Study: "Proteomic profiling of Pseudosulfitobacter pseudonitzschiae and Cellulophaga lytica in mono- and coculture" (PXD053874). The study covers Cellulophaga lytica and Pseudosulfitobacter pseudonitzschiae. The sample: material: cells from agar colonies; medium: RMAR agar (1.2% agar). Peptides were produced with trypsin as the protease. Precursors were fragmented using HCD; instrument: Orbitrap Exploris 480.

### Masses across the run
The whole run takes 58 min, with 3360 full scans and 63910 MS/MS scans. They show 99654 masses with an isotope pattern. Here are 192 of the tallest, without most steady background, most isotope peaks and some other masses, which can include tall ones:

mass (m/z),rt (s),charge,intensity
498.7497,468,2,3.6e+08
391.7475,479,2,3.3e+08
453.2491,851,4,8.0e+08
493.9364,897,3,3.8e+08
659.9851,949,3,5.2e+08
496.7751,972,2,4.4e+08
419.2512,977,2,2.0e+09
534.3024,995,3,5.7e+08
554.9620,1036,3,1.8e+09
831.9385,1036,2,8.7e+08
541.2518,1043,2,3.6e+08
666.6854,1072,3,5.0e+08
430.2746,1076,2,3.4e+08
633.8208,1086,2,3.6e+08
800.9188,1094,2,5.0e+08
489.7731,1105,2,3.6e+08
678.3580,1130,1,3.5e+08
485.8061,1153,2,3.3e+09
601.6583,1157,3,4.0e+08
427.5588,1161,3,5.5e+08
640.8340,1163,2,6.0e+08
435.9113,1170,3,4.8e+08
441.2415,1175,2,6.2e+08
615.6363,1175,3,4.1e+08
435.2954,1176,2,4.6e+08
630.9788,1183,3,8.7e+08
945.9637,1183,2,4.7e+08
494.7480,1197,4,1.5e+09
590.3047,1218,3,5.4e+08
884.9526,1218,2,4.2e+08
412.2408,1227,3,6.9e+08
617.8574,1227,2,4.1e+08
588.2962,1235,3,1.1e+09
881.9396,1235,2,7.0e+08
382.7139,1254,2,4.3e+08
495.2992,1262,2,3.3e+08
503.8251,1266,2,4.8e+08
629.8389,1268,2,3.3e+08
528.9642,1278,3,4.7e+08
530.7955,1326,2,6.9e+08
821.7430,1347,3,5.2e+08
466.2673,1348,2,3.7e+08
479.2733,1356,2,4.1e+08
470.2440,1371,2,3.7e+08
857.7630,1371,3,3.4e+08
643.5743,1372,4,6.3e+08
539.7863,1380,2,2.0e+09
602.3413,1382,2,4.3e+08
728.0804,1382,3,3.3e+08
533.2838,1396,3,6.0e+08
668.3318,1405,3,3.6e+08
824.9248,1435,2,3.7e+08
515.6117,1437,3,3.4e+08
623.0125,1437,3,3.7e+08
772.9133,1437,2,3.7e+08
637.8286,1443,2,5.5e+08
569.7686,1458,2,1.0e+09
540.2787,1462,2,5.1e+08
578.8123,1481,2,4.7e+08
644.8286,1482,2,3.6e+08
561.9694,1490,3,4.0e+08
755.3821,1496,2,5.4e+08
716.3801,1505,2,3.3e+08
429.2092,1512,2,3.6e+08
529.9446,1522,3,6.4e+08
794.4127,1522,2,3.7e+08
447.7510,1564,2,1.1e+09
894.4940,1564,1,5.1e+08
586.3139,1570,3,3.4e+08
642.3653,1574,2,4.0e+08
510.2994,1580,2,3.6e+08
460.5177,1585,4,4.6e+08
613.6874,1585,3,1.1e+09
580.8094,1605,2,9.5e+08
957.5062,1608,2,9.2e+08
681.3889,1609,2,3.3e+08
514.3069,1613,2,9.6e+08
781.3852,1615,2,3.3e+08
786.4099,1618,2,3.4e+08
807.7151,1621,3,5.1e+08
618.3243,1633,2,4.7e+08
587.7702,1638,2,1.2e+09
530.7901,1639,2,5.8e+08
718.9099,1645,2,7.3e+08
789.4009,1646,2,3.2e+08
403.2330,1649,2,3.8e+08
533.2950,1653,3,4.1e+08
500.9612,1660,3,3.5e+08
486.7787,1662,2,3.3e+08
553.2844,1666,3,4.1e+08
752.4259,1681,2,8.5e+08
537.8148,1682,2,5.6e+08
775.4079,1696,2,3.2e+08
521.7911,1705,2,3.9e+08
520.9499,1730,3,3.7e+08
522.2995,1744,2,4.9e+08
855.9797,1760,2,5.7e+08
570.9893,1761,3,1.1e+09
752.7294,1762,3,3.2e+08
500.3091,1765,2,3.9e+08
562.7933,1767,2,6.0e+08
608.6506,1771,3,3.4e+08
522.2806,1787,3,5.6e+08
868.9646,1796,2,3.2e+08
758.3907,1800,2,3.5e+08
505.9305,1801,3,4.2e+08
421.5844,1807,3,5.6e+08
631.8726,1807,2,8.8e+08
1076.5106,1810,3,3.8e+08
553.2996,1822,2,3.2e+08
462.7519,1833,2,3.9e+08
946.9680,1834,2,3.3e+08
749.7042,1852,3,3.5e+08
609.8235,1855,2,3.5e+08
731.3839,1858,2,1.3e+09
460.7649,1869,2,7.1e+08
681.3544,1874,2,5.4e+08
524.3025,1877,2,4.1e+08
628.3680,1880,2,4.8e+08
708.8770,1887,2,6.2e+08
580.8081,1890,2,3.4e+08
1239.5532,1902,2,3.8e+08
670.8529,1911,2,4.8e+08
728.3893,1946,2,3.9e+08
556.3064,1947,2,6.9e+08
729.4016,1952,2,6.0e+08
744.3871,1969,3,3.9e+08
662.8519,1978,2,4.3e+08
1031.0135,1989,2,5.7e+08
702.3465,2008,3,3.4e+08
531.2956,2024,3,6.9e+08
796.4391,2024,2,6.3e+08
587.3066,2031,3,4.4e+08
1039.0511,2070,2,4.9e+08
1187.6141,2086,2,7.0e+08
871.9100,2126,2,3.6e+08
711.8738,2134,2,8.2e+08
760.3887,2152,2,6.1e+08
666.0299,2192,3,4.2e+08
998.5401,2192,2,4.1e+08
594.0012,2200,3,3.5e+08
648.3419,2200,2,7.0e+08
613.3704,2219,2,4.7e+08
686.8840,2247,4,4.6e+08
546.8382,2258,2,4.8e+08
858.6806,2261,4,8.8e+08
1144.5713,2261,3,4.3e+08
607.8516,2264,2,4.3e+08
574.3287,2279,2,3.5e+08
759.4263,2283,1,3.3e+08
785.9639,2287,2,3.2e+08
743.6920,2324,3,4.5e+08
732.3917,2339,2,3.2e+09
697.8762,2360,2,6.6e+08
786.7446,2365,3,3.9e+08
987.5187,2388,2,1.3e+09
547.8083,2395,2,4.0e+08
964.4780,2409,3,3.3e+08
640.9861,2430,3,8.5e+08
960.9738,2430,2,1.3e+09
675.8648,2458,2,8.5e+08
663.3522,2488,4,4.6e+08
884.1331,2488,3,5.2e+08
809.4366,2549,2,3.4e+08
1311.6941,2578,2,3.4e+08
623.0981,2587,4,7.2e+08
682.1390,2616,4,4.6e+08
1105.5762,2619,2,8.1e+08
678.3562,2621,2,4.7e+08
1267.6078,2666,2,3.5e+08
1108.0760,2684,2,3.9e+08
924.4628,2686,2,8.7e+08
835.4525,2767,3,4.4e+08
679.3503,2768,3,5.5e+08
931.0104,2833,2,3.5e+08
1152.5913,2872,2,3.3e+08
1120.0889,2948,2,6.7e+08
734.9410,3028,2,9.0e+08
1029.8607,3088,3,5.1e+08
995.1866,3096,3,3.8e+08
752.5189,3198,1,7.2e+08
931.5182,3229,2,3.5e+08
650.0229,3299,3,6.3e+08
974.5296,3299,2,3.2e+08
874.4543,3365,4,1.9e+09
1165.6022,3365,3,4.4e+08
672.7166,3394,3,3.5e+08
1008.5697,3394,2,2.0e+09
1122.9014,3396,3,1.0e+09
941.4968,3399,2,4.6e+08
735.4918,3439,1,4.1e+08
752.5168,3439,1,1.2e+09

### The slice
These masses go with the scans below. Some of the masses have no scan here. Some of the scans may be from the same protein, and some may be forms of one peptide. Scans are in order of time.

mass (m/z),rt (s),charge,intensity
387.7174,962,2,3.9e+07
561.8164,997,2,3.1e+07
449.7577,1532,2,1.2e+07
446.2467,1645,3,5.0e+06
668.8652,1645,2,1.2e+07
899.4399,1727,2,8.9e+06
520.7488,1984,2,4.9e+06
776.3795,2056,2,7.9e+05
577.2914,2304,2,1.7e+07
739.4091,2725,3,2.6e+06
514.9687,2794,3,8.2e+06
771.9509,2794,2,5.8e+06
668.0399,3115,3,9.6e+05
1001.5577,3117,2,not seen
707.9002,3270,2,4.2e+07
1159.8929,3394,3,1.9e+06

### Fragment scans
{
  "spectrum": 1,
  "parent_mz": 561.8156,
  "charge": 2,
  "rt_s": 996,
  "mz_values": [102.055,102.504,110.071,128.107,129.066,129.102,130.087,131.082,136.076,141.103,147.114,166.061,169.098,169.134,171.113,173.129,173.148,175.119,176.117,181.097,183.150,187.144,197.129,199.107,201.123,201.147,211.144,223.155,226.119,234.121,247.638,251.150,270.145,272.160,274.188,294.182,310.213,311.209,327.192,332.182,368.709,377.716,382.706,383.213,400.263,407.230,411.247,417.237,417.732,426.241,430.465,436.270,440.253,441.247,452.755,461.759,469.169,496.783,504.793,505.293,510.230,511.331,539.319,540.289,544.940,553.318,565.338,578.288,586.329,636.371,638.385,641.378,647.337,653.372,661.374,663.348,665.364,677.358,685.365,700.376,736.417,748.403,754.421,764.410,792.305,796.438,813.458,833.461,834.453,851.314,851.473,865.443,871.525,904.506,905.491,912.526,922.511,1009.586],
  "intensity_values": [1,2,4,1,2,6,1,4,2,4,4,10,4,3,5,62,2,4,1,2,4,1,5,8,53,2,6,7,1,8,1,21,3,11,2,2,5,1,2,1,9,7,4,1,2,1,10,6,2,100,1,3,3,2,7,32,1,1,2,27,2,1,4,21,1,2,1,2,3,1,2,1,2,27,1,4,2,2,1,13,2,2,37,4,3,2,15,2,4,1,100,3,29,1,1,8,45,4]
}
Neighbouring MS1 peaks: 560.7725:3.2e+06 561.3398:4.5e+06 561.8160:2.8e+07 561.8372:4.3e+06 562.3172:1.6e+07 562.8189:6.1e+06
Matched peaks:
175.119  y1 +R
274.188  y2 +V
411.247  y3 +H
540.289  y4 +E
653.372  y5 +I
327.192  y5(2+)
754.421  y6 +T
377.716  y6(2+)
851.473  y7 +P
426.241  y7(2+)
922.511  y8 +A
461.759  y8(2+)
201.123  b2 +SI
272.160  b3 +A
736.417  y6-H2O
368.709  y6-H2O(2+)
833.461  y7-H2O
834.453  y7-NH3
417.237  y7-H2O(2+)
904.506  y8-H2O
905.491  y8-NH3
452.755  y8-H2O(2+)
565.338  b6-H2O
173.129  a2
141.103  int AP-CO
169.098  int AP
171.113  int PT-CO
181.097  int PT-H2O
199.107  int PT
270.145  int APT
677.358  int PTIEHV
102.055  imm E
110.071  imm H
Likeliest peptide: SIAPTIEHVR - strong, 90%

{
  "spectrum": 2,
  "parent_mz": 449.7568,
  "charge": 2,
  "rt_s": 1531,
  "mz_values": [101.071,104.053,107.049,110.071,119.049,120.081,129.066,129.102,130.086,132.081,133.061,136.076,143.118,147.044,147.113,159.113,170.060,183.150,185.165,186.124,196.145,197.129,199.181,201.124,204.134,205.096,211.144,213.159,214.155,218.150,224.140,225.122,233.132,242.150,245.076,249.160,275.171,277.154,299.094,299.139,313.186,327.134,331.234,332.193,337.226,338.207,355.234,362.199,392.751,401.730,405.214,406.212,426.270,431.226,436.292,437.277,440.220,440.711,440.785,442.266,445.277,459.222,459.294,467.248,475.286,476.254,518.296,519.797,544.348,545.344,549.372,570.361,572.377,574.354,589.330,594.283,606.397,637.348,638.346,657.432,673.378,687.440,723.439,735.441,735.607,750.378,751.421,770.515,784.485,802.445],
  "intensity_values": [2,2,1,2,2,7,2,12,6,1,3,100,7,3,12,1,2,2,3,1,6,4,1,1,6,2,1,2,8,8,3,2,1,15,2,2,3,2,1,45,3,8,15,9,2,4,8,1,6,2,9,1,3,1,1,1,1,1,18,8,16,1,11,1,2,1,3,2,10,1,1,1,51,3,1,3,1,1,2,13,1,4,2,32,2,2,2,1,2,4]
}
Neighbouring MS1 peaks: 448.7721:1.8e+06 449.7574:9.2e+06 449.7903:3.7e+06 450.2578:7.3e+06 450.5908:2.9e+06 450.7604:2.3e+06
Matched peaks:
147.113  y1 +K
218.150  y2 +A
331.234  y3 +L
459.294  y4 +Q
572.377  y5 +I
735.441  y6 +Y
327.134  b2 +YY
440.220  b3 +I
129.102  y1-H2O
130.086  y1-NH3
201.124  y2-NH3
442.266  y4-NH3
299.139  a2
249.160  int YI-CO
277.154  int YI
313.186  int QLA
405.214  int YIQ
426.270  int IQLA
518.296  int YIQL
101.071  imm Q
136.076  imm Y
Likeliest peptide: YYIQLAK - very strong, 99%
Probable second peptide in the scan: QILVLGAGK (2+, m/z 449.79): y2 204.134, b2 242.150, y3 275.171, y4 332.193, b3 355.234, y5 445.277, y6 544.348, y7 657.432, y8 770.515

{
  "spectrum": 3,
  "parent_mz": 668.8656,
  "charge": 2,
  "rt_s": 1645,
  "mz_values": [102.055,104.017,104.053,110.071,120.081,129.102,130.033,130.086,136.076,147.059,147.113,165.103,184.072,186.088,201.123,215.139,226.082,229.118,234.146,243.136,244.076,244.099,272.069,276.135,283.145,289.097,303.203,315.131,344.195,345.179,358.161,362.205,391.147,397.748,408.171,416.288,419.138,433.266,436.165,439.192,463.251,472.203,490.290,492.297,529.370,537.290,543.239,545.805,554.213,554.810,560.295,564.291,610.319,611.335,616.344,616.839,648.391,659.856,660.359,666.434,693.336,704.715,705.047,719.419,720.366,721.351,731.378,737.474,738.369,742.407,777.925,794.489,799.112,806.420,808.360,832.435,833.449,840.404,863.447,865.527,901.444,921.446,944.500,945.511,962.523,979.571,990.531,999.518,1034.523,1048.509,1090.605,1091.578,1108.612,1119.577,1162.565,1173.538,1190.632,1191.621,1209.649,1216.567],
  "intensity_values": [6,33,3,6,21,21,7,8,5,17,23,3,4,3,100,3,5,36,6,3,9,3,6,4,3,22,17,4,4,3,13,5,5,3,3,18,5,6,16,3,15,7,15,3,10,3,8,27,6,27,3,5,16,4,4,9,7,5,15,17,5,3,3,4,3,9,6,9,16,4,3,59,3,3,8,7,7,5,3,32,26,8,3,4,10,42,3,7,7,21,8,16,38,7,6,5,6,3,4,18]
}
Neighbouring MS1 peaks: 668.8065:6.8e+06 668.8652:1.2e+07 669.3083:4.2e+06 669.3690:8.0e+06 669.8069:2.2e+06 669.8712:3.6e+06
Matched peaks:
147.113  y1 +K
303.203  y3 +GV
416.288  y4 +L
529.370  y5 +I
666.434  y6 +H
737.474  y7 +A
794.489  y8 +G
397.748  y8(2+)
865.527  y9 +A
433.266  y9(2+)
979.571  y10 +N
490.290  y10(2+)
1108.612  y11 +E
554.810  y11(2+)
229.118  b2 +DI
358.161  b3 +E
472.203  b4 +N
543.239  b5 +A
808.360  b8 +GAH
921.446  b9 +I
1034.523  b10 +L
129.102  y1-H2O
130.086  y1-NH3
1090.605  y11-H2O
1091.578  y11-NH3
545.805  y11-H2O(2+)
201.123  a2
659.856  p-H2O(2+)
660.359  p-NH3(2+)
186.088  int NA
215.139  int IE-CO
243.136  int IE
315.131  int ENA
102.055  imm E
110.071  imm H
Likeliest peptide: DIENAGAHILGVK - very strong, 99%

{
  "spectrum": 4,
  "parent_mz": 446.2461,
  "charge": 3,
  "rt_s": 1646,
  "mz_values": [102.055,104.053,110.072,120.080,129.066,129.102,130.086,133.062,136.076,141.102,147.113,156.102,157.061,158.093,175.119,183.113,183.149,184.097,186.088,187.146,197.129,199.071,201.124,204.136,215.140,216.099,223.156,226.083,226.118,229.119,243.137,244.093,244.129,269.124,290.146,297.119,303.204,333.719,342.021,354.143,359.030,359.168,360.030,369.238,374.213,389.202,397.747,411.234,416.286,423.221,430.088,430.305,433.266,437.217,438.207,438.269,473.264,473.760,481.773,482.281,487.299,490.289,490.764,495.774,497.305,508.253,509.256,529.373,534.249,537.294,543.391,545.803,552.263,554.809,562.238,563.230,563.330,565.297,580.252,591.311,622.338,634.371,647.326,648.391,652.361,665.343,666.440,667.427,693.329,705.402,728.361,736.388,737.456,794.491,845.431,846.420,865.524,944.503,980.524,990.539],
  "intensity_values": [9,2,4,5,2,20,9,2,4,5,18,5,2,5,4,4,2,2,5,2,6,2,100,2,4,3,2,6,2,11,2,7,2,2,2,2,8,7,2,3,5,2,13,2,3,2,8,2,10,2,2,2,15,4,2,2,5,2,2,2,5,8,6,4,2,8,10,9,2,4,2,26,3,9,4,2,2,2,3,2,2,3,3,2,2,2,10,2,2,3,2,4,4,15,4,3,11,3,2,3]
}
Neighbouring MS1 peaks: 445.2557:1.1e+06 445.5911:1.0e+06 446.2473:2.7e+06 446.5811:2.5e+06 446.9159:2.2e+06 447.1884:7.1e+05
Same neutral mass as scan 3, at another charge and at about the same time. Shared peaks include scan 3's y6, y7, y8, y8(2+), y9, y9(2+), y10(2+) and y11(2+).
Matched peaks:
147.113  y1 +K
303.204  y3 +GV
416.286  y4 +L
529.373  y5 +I
666.440  y6 +H
333.719  y6(2+)
737.456  y7 +A
369.238  y7(2+)
794.491  y8 +G
397.747  y8(2+)
865.524  y9 +A
433.266  y9(2+)
490.289  y10(2+) +N
554.809  y11(2+) +E
229.119  b2 +DI
129.102  y1-H2O
130.086  y1-NH3
481.773  y10-NH3(2+)
545.803  y11-H2O(2+)
509.256  b10-NH3(2+)
201.124  a2
129.066  int AG
158.093  int NA-CO
186.088  int NA
216.099  int EN-CO
226.083  int EN-H2O
244.093  int EN
102.055  imm E
110.072  imm H
Likeliest peptide: DIENAGAHILGVK - very strong, 99%

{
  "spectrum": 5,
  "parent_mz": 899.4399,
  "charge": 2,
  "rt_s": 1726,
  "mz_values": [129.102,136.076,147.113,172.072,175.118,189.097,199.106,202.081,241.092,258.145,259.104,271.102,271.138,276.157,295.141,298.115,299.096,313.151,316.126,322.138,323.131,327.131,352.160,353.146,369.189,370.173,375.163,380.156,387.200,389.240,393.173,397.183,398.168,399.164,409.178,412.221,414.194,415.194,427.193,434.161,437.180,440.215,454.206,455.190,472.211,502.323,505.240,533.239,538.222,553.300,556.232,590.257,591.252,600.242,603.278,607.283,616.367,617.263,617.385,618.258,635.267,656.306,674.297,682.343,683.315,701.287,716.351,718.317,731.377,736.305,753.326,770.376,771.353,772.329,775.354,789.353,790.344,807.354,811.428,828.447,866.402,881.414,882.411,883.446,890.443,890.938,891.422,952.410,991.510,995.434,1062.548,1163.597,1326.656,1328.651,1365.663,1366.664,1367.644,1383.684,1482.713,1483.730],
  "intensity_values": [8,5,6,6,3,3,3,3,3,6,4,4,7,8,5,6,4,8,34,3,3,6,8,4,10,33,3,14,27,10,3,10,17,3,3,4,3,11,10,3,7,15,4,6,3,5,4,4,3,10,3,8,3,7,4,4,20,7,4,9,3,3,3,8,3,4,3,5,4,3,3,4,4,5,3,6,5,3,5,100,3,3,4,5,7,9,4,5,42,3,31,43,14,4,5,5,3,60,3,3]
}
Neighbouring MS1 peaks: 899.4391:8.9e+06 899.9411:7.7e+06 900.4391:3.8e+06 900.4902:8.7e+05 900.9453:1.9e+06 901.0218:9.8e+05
Matched peaks:
147.113  y1 +K
276.157  y2 +E
389.240  y3 +I
502.323  y4 +L
616.367  y5 +N
828.447  y7 +PD
991.510  y8 +Y
1062.548  y9 +A
1163.597  y10 +T
1326.656  y11 +Y
1383.684  y12 +G
259.104  b3 +GSN
316.126  b4 +G
415.194  b5 +V
472.211  b6 +G
129.102  y1-H2O
258.145  y2-H2O
811.428  y7-NH3
1365.663  y12-H2O
1366.664  y12-NH3
241.092  b3-H2O
298.115  b4-H2O
299.096  b4-NH3
397.183  b5-H2O
398.168  b5-NH3
454.206  b6-H2O
455.190  b6-NH3
617.263  b7-H2O
618.258  b7-NH3
718.317  b8-H2O
789.353  b9-H2O
790.344  b9-NH3
952.410  b10-H2O
387.200  a5
172.072  int NG
202.081  int SN
271.138  int NGV
322.138  int GYT
327.131  int PDN
440.215  int PDNL
553.300  int PDNLI
682.343  int PDNLIE
136.076  imm Y
Likeliest peptide: GSNGVGYTAYPDNLIEK - very strong, 99%

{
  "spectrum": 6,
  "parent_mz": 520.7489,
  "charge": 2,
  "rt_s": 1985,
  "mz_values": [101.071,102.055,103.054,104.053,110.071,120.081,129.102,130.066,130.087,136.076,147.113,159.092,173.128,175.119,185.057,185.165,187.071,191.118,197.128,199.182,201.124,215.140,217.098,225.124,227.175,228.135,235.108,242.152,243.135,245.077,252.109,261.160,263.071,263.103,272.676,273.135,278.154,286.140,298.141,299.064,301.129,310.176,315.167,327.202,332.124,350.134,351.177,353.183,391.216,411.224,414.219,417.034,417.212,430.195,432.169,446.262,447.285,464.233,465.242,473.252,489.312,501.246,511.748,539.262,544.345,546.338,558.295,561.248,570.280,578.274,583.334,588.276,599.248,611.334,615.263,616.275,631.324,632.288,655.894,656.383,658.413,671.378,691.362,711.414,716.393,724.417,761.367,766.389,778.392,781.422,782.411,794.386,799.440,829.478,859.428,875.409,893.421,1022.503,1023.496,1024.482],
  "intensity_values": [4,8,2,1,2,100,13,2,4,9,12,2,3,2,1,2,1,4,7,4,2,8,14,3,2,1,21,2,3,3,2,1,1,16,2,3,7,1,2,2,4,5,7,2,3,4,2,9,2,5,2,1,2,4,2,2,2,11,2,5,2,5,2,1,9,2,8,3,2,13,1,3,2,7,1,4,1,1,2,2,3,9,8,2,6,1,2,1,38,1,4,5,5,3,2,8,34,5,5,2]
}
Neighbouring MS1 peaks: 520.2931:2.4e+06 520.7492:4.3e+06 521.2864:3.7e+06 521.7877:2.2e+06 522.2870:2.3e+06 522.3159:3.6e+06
Matched peaks:
147.113  y1 +K
278.154  y2 +M
464.233  y3 +W
578.274  y4 +N
691.362  y5 +L
778.392  y6 +S
893.421  y7 +D
263.103  b2 +FD
350.134  b3 +S
129.102  y1-H2O
130.087  y1-NH3
561.248  y4-NH3
761.367  y6-NH3
875.409  y7-H2O
332.124  b3-H2O
235.108  a2
511.748  p-H2O(2+)
173.128  int SL-CO
201.124  int SL
228.135  int LN
273.135  int NW-CO
301.129  int NW
315.167  int SLN
430.195  int DSLN
432.169  int NWM
501.246  int SLNW
104.053  imm M
120.081  imm F
159.092  imm W
Likeliest peptide: FDSLNWMK - very strong, 99%

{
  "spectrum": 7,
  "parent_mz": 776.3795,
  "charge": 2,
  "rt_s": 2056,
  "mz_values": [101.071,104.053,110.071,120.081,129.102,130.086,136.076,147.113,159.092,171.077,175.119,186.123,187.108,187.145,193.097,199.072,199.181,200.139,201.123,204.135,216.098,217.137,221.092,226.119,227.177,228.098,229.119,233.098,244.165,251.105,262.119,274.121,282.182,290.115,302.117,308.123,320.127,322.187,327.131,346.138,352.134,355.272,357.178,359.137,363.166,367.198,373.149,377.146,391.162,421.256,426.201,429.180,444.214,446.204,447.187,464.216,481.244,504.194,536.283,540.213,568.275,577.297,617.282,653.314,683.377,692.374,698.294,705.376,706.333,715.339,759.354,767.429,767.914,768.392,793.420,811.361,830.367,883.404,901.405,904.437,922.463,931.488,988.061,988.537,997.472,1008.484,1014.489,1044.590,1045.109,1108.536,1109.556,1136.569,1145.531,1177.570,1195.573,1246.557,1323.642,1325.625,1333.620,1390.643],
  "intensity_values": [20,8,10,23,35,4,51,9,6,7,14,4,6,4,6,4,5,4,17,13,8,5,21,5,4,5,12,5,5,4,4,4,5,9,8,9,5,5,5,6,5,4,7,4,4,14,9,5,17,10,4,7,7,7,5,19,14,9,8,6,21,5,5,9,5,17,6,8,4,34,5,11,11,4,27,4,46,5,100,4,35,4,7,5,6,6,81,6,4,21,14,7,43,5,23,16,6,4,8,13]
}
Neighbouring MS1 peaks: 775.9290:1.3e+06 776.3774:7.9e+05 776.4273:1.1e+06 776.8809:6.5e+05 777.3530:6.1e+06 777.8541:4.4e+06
Matched peaks:
175.119  y1 +R
322.187  y2 +F
421.256  y3 +V
536.283  y4 +D
692.374  y6 +GV
793.420  y7 +T
922.463  y8 +E
1108.536  y9 +W
1195.573  y10 +S
1323.642  y11 +Q
229.119  b2 +VE
357.178  b3 +Q
444.214  b4 +S
1177.570  y10-H2O
653.314  y11-H2O(2+)
426.201  b4-H2O
201.123  a2
101.071  imm Q
120.081  imm F
159.092  imm W
Likeliest peptide: VEQSWETGVDVFR - very strong, 99%

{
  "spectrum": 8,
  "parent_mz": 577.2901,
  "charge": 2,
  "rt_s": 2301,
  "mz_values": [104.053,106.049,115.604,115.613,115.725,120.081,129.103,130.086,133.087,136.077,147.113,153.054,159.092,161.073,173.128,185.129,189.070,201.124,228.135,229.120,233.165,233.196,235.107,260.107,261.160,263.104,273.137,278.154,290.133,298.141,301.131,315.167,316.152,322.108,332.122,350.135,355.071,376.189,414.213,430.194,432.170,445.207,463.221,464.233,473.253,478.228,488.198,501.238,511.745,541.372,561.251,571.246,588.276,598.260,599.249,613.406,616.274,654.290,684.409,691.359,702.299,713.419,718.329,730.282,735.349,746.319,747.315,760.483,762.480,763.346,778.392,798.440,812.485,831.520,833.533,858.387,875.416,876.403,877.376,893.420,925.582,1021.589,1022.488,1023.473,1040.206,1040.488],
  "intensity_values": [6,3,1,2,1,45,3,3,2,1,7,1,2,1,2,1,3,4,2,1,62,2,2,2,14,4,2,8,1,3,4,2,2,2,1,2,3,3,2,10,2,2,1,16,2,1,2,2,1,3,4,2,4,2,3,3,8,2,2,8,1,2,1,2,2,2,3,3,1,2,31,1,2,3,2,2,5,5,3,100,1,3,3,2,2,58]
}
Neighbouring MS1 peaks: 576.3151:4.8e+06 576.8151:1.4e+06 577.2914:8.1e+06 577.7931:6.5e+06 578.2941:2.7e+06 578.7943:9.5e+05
Against scan 6, this peptide measures about 113.08 Da heavier. Shared peaks include that scan's y1, y2, y3, y5, y6 and y7. Moved by the same mass: that scan's b2 to 376.189 (b3 here), b3 to 463.221 (b4 here).
Matched peaks:
147.113  y1 +K
278.154  y2 +M
464.233  y3 +W
691.359  y5 +LN
778.392  y6 +S
893.420  y7 +D
1040.488  y8 +F
261.160  b2 +IF
376.189  b3 +D
463.221  b4 +S
129.103  y1-H2O
130.086  y1-NH3
561.251  y4-NH3
875.416  y7-H2O
511.745  y8-H2O(2+)
445.207  b4-H2O
233.165  a2
173.128  int SL-CO
201.124  int SL
228.135  int LN
235.107  int FD-CO
263.104  int FD
273.137  int NW-CO
298.141  int DSL-H2O
301.131  int NW
315.167  int SLN
316.152  int DSL
332.122  int FDS-H2O
350.135  int FDS
414.213  int LNW
430.194  int DSLN
432.170  int NWM
104.053  imm M
120.081  imm F
159.092  imm W
Likeliest peptide: IFDSLNWMK - very strong, 99%

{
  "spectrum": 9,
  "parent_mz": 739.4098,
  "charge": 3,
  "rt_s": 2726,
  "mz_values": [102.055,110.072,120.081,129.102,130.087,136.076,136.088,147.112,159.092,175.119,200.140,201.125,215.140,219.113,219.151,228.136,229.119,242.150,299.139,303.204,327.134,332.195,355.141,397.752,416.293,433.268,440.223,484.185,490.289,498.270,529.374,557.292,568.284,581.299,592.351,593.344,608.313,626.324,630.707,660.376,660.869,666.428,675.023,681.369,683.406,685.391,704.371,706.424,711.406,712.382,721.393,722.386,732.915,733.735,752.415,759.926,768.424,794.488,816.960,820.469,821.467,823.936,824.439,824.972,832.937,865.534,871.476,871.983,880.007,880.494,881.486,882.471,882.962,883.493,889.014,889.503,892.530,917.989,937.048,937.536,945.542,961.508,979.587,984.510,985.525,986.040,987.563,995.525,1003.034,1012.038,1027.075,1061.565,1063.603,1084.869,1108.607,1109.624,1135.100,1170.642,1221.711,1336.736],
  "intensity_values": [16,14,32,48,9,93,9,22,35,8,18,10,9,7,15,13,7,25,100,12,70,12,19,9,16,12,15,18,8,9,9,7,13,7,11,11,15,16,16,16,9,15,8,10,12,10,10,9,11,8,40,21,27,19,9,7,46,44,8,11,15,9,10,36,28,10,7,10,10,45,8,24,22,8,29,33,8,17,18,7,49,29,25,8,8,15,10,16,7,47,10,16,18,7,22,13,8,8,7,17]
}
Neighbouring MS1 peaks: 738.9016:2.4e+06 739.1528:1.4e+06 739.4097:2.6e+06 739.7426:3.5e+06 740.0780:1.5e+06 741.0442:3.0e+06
Compared with scan 3, this peptide measures about 879.49 Da heavier. Recurring here: scan 3's y5, y6, y8, y8(2+), y9, y9(2+), y10 and y10(2+). Shifted by that mass: scan 3's b2 to 1108.607 (b9 here).
Matched peaks:
147.112  y1 +K
303.204  y3 +GV
416.293  y4 +L
529.374  y5 +I
666.428  y6 +H
794.488  y8 +GA
397.752  y8(2+)
865.534  y9 +A
433.268  y9(2+)
979.587  y10 +N
490.289  y10(2+)
1221.711  y12 +IE
1336.736  y13 +D
732.915  y14(2+) +K
768.424  y15(2+) +A
824.972  y16(2+) +L
889.014  y17(2+) +Q
945.542  y18(2+) +I
1027.075  y19(2+) +Y
327.134  b2 +YY
440.223  b3 +I
568.284  b4 +Q
681.369  b5 +L
752.415  b6 +A
880.494  b7 +K
995.525  b8 +D
498.270  b8(2+)
1108.607  b9 +I
986.040  b18(2+)
129.102  y1-H2O
130.087  y1-NH3
759.926  y15-NH3(2+)
880.007  y17-H2O(2+)
937.048  y18-NH3(2+)
299.139  a2
733.735  p-NH3(3+)
200.140  int AK
201.125  int DI-CO
229.119  int DI
242.150  int IQ
102.055  imm E
110.072  imm H
136.076  imm Y
Likeliest peptide: YYIQLAKDIENAGAHILGVK - very strong, 99%

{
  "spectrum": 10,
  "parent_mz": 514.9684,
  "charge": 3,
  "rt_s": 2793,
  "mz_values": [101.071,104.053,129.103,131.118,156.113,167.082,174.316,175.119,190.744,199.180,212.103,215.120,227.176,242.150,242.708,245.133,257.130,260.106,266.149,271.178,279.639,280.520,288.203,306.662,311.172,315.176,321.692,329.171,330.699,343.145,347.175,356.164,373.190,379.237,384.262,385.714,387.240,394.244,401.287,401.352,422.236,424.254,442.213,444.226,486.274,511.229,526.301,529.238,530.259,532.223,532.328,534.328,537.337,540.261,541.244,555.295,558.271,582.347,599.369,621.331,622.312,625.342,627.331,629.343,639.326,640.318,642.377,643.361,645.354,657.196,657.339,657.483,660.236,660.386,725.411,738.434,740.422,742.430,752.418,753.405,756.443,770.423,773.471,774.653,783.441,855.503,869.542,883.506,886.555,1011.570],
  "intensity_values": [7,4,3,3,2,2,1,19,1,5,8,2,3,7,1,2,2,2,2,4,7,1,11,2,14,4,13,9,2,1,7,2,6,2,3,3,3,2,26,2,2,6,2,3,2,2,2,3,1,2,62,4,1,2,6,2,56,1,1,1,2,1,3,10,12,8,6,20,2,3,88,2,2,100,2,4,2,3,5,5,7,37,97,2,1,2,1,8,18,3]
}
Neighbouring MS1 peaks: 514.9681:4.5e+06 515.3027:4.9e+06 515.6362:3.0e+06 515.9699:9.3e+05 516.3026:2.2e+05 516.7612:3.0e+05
Matched peaks:
175.119  y1 +R
288.203  y2 +L
401.287  y3 +L
532.328  y4 +M
660.386  y5 +Q
330.699  y5(2+)
773.471  y6 +L
387.240  y6(2+)
886.555  y7 +L
347.175  b3 +KSM
444.226  b4 +P
558.271  b5 +N
279.639  b5(2+)
657.339  b6 +V
329.171  b6(2+)
770.423  b7 +L
385.714  b7(2+)
883.506  b8 +L
1011.570  b9 +Q
271.178  y2-NH3
384.262  y3-NH3
643.361  y5-NH3
756.443  y6-NH3
540.261  b5-H2O
541.244  b5-NH3
639.326  b6-H2O
640.318  b6-NH3
752.418  b7-H2O
629.343  a6
742.430  a7
199.180  int LL-CO
212.103  int PN
227.176  int LL
242.150  int LQ
245.133  int ML
260.106  int QM
311.172  int PNV
343.145  int MPN
373.190  int LQM
424.254  int PNVL
442.213  int MPNV
486.274  int LLQM
537.337  int PNVLL
101.071  imm Q
104.053  imm M
Likeliest peptide: KSMPNVLLQMLLR - very strong, 99%

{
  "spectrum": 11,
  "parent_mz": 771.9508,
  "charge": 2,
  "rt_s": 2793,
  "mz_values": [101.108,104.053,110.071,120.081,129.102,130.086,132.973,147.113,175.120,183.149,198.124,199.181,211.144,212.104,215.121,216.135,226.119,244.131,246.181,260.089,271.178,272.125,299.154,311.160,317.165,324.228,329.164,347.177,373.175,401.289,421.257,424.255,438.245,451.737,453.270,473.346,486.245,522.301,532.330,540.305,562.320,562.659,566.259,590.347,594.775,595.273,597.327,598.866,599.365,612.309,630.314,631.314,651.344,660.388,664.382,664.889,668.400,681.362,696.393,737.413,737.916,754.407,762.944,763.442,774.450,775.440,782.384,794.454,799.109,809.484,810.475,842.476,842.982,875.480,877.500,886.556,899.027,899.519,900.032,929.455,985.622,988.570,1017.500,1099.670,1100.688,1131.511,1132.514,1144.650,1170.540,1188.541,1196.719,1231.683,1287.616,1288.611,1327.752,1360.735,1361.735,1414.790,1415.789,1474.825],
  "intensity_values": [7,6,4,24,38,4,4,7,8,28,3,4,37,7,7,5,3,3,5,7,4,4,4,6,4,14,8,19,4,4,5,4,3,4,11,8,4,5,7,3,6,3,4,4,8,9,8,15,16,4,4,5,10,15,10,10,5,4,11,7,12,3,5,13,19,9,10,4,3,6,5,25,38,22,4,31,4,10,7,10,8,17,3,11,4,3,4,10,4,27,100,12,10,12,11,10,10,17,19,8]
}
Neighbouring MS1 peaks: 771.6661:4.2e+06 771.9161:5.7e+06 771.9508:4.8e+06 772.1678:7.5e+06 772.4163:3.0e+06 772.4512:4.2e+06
The same neutral mass as scan 10, at another charge and at about the same time. The peaks in common include that scan's b3, y1, y3, y4, y5 and y7.
Matched peaks:
175.120  y1 +R
401.289  y3 +LL
532.330  y4 +M
660.388  y5 +Q
886.556  y7 +LL
985.622  y8 +V
1099.670  y9 +N
1196.719  y10 +P
598.866  y10(2+)
1327.752  y11 +M
664.382  y11(2+)
1414.790  y12 +S
216.135  b2 +KS
347.177  b3 +M
271.178  y2-NH3
590.347  y10-NH3(2+)
198.124  b2-H2O
329.164  b3-H2O
101.108  a1
762.944  p-H2O(2+)
763.442  p-NH3(2+)
424.255  int PNVL
104.053  imm M
599.365  y10(2+)+i
664.889  y11(2+)+i
1415.789  y12+i
Likeliest peptide: KSMPNVLLQMLLR - very strong, 99%
Probable second peptide in the scan: LGIHTEMFSDGVLPLIESGVITGEDKVVK (4+, m/z 771.67): y1 147.113, y2 246.181, b4 421.257, y4 473.346, b5 522.301, b6 651.344, b7 782.384, y8 875.480, b8 929.455, y9 988.570, b10 1131.511, b11 1188.541, y12 1231.683, y13 1360.735

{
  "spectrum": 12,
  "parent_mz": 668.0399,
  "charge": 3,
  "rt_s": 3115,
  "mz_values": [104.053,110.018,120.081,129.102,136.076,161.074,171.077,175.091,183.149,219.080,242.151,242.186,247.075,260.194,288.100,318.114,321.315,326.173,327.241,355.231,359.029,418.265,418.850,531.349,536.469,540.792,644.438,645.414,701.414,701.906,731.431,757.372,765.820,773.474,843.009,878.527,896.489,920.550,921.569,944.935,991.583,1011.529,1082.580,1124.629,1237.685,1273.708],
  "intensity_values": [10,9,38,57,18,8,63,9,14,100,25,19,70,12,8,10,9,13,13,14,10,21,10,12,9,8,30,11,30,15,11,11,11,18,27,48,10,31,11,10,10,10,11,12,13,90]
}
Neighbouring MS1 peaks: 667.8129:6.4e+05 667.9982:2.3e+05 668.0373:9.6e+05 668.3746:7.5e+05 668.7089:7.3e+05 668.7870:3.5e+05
Matched peaks:
260.194  y2 +LK
418.265  y4 +SA
531.349  y5 +I
644.438  y6 +L
773.474  y7 +E
920.550  y8 +F
991.583  y9 +A
1273.708  y12 +PNA
701.414  y13(2+) +K
843.009  y16(2+) +GLL
878.527  y17(2+) +A
247.075  b2 +DM
318.114  b3 +A
1011.529  b10
1082.580  b11 +A
129.102  y1-H2O
242.186  y2-H2O
219.080  a2
242.151  int AGL
104.053  imm M
120.081  imm F
Likeliest peptide: DMAGLLKPNAAFELISALK - very strong, 99%

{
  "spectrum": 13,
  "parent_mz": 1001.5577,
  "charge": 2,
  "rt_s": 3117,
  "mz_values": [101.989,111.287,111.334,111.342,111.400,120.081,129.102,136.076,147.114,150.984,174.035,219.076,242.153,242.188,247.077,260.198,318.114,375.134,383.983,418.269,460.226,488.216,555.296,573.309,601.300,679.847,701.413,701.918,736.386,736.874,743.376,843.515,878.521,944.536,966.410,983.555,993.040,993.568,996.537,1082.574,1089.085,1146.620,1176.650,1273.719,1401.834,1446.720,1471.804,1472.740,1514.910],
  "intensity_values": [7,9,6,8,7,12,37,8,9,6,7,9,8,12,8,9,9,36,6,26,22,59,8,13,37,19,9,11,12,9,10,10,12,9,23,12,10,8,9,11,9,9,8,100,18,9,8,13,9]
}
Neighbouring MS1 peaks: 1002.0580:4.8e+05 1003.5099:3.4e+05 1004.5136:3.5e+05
The same neutral mass as scan 12, at another charge and at about the same time. The peaks in common include that scan's b2, b3, b11, y2, y4, y12, y13(2+) and y17(2+).
Matched peaks:
147.114  y1 +K
260.198  y2 +L
418.269  y4 +SA
1176.650  y11
1273.719  y12 +P
1401.834  y13 +K
701.413  y13(2+)
1514.910  y14 +L
878.521  y17(2+) +AGL
247.077  b2 +DM
318.114  b3 +A
375.134  b4 +G
488.216  b5 +L
601.300  b6 +L
1082.574  b11
679.847  b13(2+) +FE
736.386  b14(2+) +L
129.102  y1-H2O
242.188  y2-H2O
460.226  a5
573.309  a6
993.040  p-NH3(2+)
242.153  int AGL
120.081  imm F
701.918  y13(2+)+i
Likeliest peptide: DMAGLLKPNAAFELISALK - very strong, 99%

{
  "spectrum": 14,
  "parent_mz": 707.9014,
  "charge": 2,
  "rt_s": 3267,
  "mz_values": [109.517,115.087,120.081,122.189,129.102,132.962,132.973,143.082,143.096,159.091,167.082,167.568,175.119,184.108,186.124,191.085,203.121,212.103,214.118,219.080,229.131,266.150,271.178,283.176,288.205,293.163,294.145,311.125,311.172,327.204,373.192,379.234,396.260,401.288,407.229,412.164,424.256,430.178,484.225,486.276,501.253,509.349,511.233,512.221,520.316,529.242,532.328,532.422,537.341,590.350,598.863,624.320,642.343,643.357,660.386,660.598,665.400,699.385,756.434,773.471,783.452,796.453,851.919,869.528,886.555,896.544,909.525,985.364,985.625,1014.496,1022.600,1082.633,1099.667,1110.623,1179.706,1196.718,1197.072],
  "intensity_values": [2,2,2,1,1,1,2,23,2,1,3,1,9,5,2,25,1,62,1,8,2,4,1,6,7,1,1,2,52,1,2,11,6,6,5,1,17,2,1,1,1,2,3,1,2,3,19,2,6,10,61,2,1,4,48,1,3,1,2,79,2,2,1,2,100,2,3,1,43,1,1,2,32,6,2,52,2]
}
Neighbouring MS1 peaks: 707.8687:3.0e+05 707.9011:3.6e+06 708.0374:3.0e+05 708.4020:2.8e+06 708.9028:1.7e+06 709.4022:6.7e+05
Compared with scan 10, this peptide measures about 128.10 Da lighter. The peaks in common include scan 10's y1, y2, y3, y4, y5, y6 and y7. Shifted by that mass: scan 10's b3 to 219.080 (b2 here), b5 to 430.178 (b4 here), b6 to 529.242 (b5 here).
Matched peaks:
175.119  y1 +R
288.205  y2 +L
401.288  y3 +L
532.328  y4 +M
660.386  y5 +Q
773.471  y6 +L
886.555  y7 +L
985.625  y8 +V
1099.667  y9 +N
1196.718  y10 +P
598.863  y10(2+)
219.080  b2 +SM
430.178  b4 +PN
529.242  b5 +V
271.178  y2-NH3
643.357  y5-NH3
869.528  y7-NH3
1082.633  y9-NH3
590.350  y10-NH3(2+)
412.164  b4-H2O
511.233  b5-H2O
512.221  b5-NH3
624.320  b6-H2O
191.085  a2
501.253  a5
699.385  p-NH3(2+)
184.108  int PN-CO
186.124  int NV-CO
212.103  int PN
214.118  int NV
311.172  int PNV
327.204  int NVL
373.192  int LQM
424.256  int PNVL
486.276  int LLQM
537.341  int PNVLL
665.400  int PNVLLQ
Likeliest peptide: SMPNVLLQMLLR - very strong, 99%

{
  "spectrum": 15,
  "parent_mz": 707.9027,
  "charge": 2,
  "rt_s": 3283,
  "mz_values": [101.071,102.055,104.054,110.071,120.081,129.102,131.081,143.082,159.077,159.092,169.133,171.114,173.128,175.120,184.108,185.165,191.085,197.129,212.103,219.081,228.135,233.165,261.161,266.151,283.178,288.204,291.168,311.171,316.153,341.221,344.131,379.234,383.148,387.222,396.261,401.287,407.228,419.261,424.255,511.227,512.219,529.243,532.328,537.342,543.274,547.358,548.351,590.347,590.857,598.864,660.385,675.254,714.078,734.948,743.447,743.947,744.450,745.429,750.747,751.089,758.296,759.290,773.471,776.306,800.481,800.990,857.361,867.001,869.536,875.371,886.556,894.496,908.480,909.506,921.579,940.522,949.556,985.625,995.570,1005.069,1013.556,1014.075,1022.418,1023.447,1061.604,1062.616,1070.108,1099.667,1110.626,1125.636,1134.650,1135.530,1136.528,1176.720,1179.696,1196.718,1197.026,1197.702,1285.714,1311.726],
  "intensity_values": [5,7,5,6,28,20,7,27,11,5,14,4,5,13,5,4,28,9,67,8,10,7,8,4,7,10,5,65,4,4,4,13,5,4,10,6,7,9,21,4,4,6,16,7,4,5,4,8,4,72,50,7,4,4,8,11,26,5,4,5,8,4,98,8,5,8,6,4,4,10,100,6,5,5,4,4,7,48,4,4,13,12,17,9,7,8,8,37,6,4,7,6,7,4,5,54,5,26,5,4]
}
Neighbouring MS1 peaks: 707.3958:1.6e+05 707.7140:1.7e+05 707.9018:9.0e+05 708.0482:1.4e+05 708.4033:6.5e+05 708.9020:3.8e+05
Same precursor as scan 14 and at about the same time. Shared peaks include that scan's y4, y5, y6, y7, y8, y9, y10 and y10(2+).
Matched peaks:
175.120  y1 +R
288.204  y2 +L
401.287  y3 +L
532.328  y4 +M
660.385  y5 +Q
773.471  y6 +L
886.556  y7 +L
985.625  y8 +V
1099.667  y9 +N
1196.718  y10 +P
598.864  y10(2+)
219.081  b2 +SM
529.243  b5 +PNV
869.536  y7-NH3
1179.696  y10-NH3
590.347  y10-NH3(2+)
512.219  b5-NH3
191.085  a2
184.108  int PN-CO
212.103  int PN
311.171  int PNV
424.255  int PNVL
537.342  int PNVLL
101.071  imm Q
104.054  imm M
Likeliest peptide: SMPNVLLQMLLR - very strong, 99%

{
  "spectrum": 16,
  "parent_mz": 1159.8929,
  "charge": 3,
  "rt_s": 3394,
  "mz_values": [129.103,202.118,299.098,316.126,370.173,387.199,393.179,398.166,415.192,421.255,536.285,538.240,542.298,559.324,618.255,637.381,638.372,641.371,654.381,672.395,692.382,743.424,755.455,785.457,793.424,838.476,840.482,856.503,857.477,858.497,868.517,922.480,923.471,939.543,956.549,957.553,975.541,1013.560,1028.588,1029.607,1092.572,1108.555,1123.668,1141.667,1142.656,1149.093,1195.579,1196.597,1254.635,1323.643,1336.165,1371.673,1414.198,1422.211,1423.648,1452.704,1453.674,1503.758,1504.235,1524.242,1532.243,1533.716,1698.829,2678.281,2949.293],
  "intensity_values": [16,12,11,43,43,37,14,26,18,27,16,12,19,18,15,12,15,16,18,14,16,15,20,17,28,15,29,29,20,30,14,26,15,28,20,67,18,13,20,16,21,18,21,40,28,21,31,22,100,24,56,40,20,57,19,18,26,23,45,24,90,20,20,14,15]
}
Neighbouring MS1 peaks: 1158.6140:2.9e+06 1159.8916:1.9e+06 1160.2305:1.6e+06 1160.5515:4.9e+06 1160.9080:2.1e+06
Compared with scan 7, this peptide measures about 1925.91 Da heavier. Shared peaks include that scan's y3, y4, y6, y7, y8, y9, y10 and y11.
Matched peaks:
421.255  y3 +VFR
536.285  y4 +D
692.382  y6 +GV
793.424  y7 +T
922.480  y8 +E
1108.555  y9 +W
1195.579  y10 +S
1323.643  y11 +Q
1452.704  y12 +E
1698.829  y14 +FV
1254.635  y21(2+)
1336.165  y22(2+) +Y
1371.673  y23(2+) +A
1422.211  y24(2+) +T
1503.758  y25(2+) +Y
1532.243  y26(2+) +G
316.126  b4
415.192  b5 +V
1533.716  y13-H2O
299.098  b4-NH3
398.166  b5-NH3
618.255  b7-NH3
387.199  a5
393.179  int GYTA
Likeliest peptide: GSNGVGYTAYPDNLIEKFVEQSWETGVDVFR - very strong, 99%

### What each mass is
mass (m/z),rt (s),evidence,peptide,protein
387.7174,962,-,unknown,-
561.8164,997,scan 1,SIAPTIEHVR,Pyruvate carboxylase (F0RAK0)
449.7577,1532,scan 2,YYIQLAK,Pyruvate carboxylase (F0RAK0)
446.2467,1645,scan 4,DIENAGAHILGVK,Pyruvate carboxylase (F0RAK0)
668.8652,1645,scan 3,DIENAGAHILGVK,Pyruvate carboxylase (F0RAK0)
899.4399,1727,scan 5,GSNGVGYTAYPDNLIEK,Pyruvate carboxylase (F0RAK0)
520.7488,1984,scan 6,FDSLNWMK,Pyruvate carboxylase (F0RAK0)
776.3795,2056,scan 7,VEQSWETGVDVFR,Pyruvate carboxylase (F0RAK0)
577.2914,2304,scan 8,IFDSLNWMK,Pyruvate carboxylase (F0RAK0)
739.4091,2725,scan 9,YYIQLAKDIENAGAHILGVK,Pyruvate carboxylase (F0RAK0)
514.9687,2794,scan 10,KSMPNVLLQMLLR,Pyruvate carboxylase (F0RAK0)
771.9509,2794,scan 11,KSMPNVLLQMLLR,Pyruvate carboxylase (F0RAK0)
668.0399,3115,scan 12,DMAGLLKPNAAFELISALK,Pyruvate carboxylase (F0RAK0)
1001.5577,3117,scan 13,DMAGLLKPNAAFELISALK,Pyruvate carboxylase (F0RAK0)
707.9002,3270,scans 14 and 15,SMPNVLLQMLLR,Pyruvate carboxylase (F0RAK0)
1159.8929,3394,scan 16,GSNGVGYTAYPDNLIEKFVEQSWETGVDVFR,Pyruvate carboxylase (F0RAK0)

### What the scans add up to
- Scans 1, 2, 3, 4, 5, 6, 7, 8, 9, 10, 11, 12, 13, 14, 15 and 16: 12 peptides of Pyruvate carboxylase (Celly_0558, F0RAK0). These scans cover residues 602-664 and 693-731 of its 1150 residues.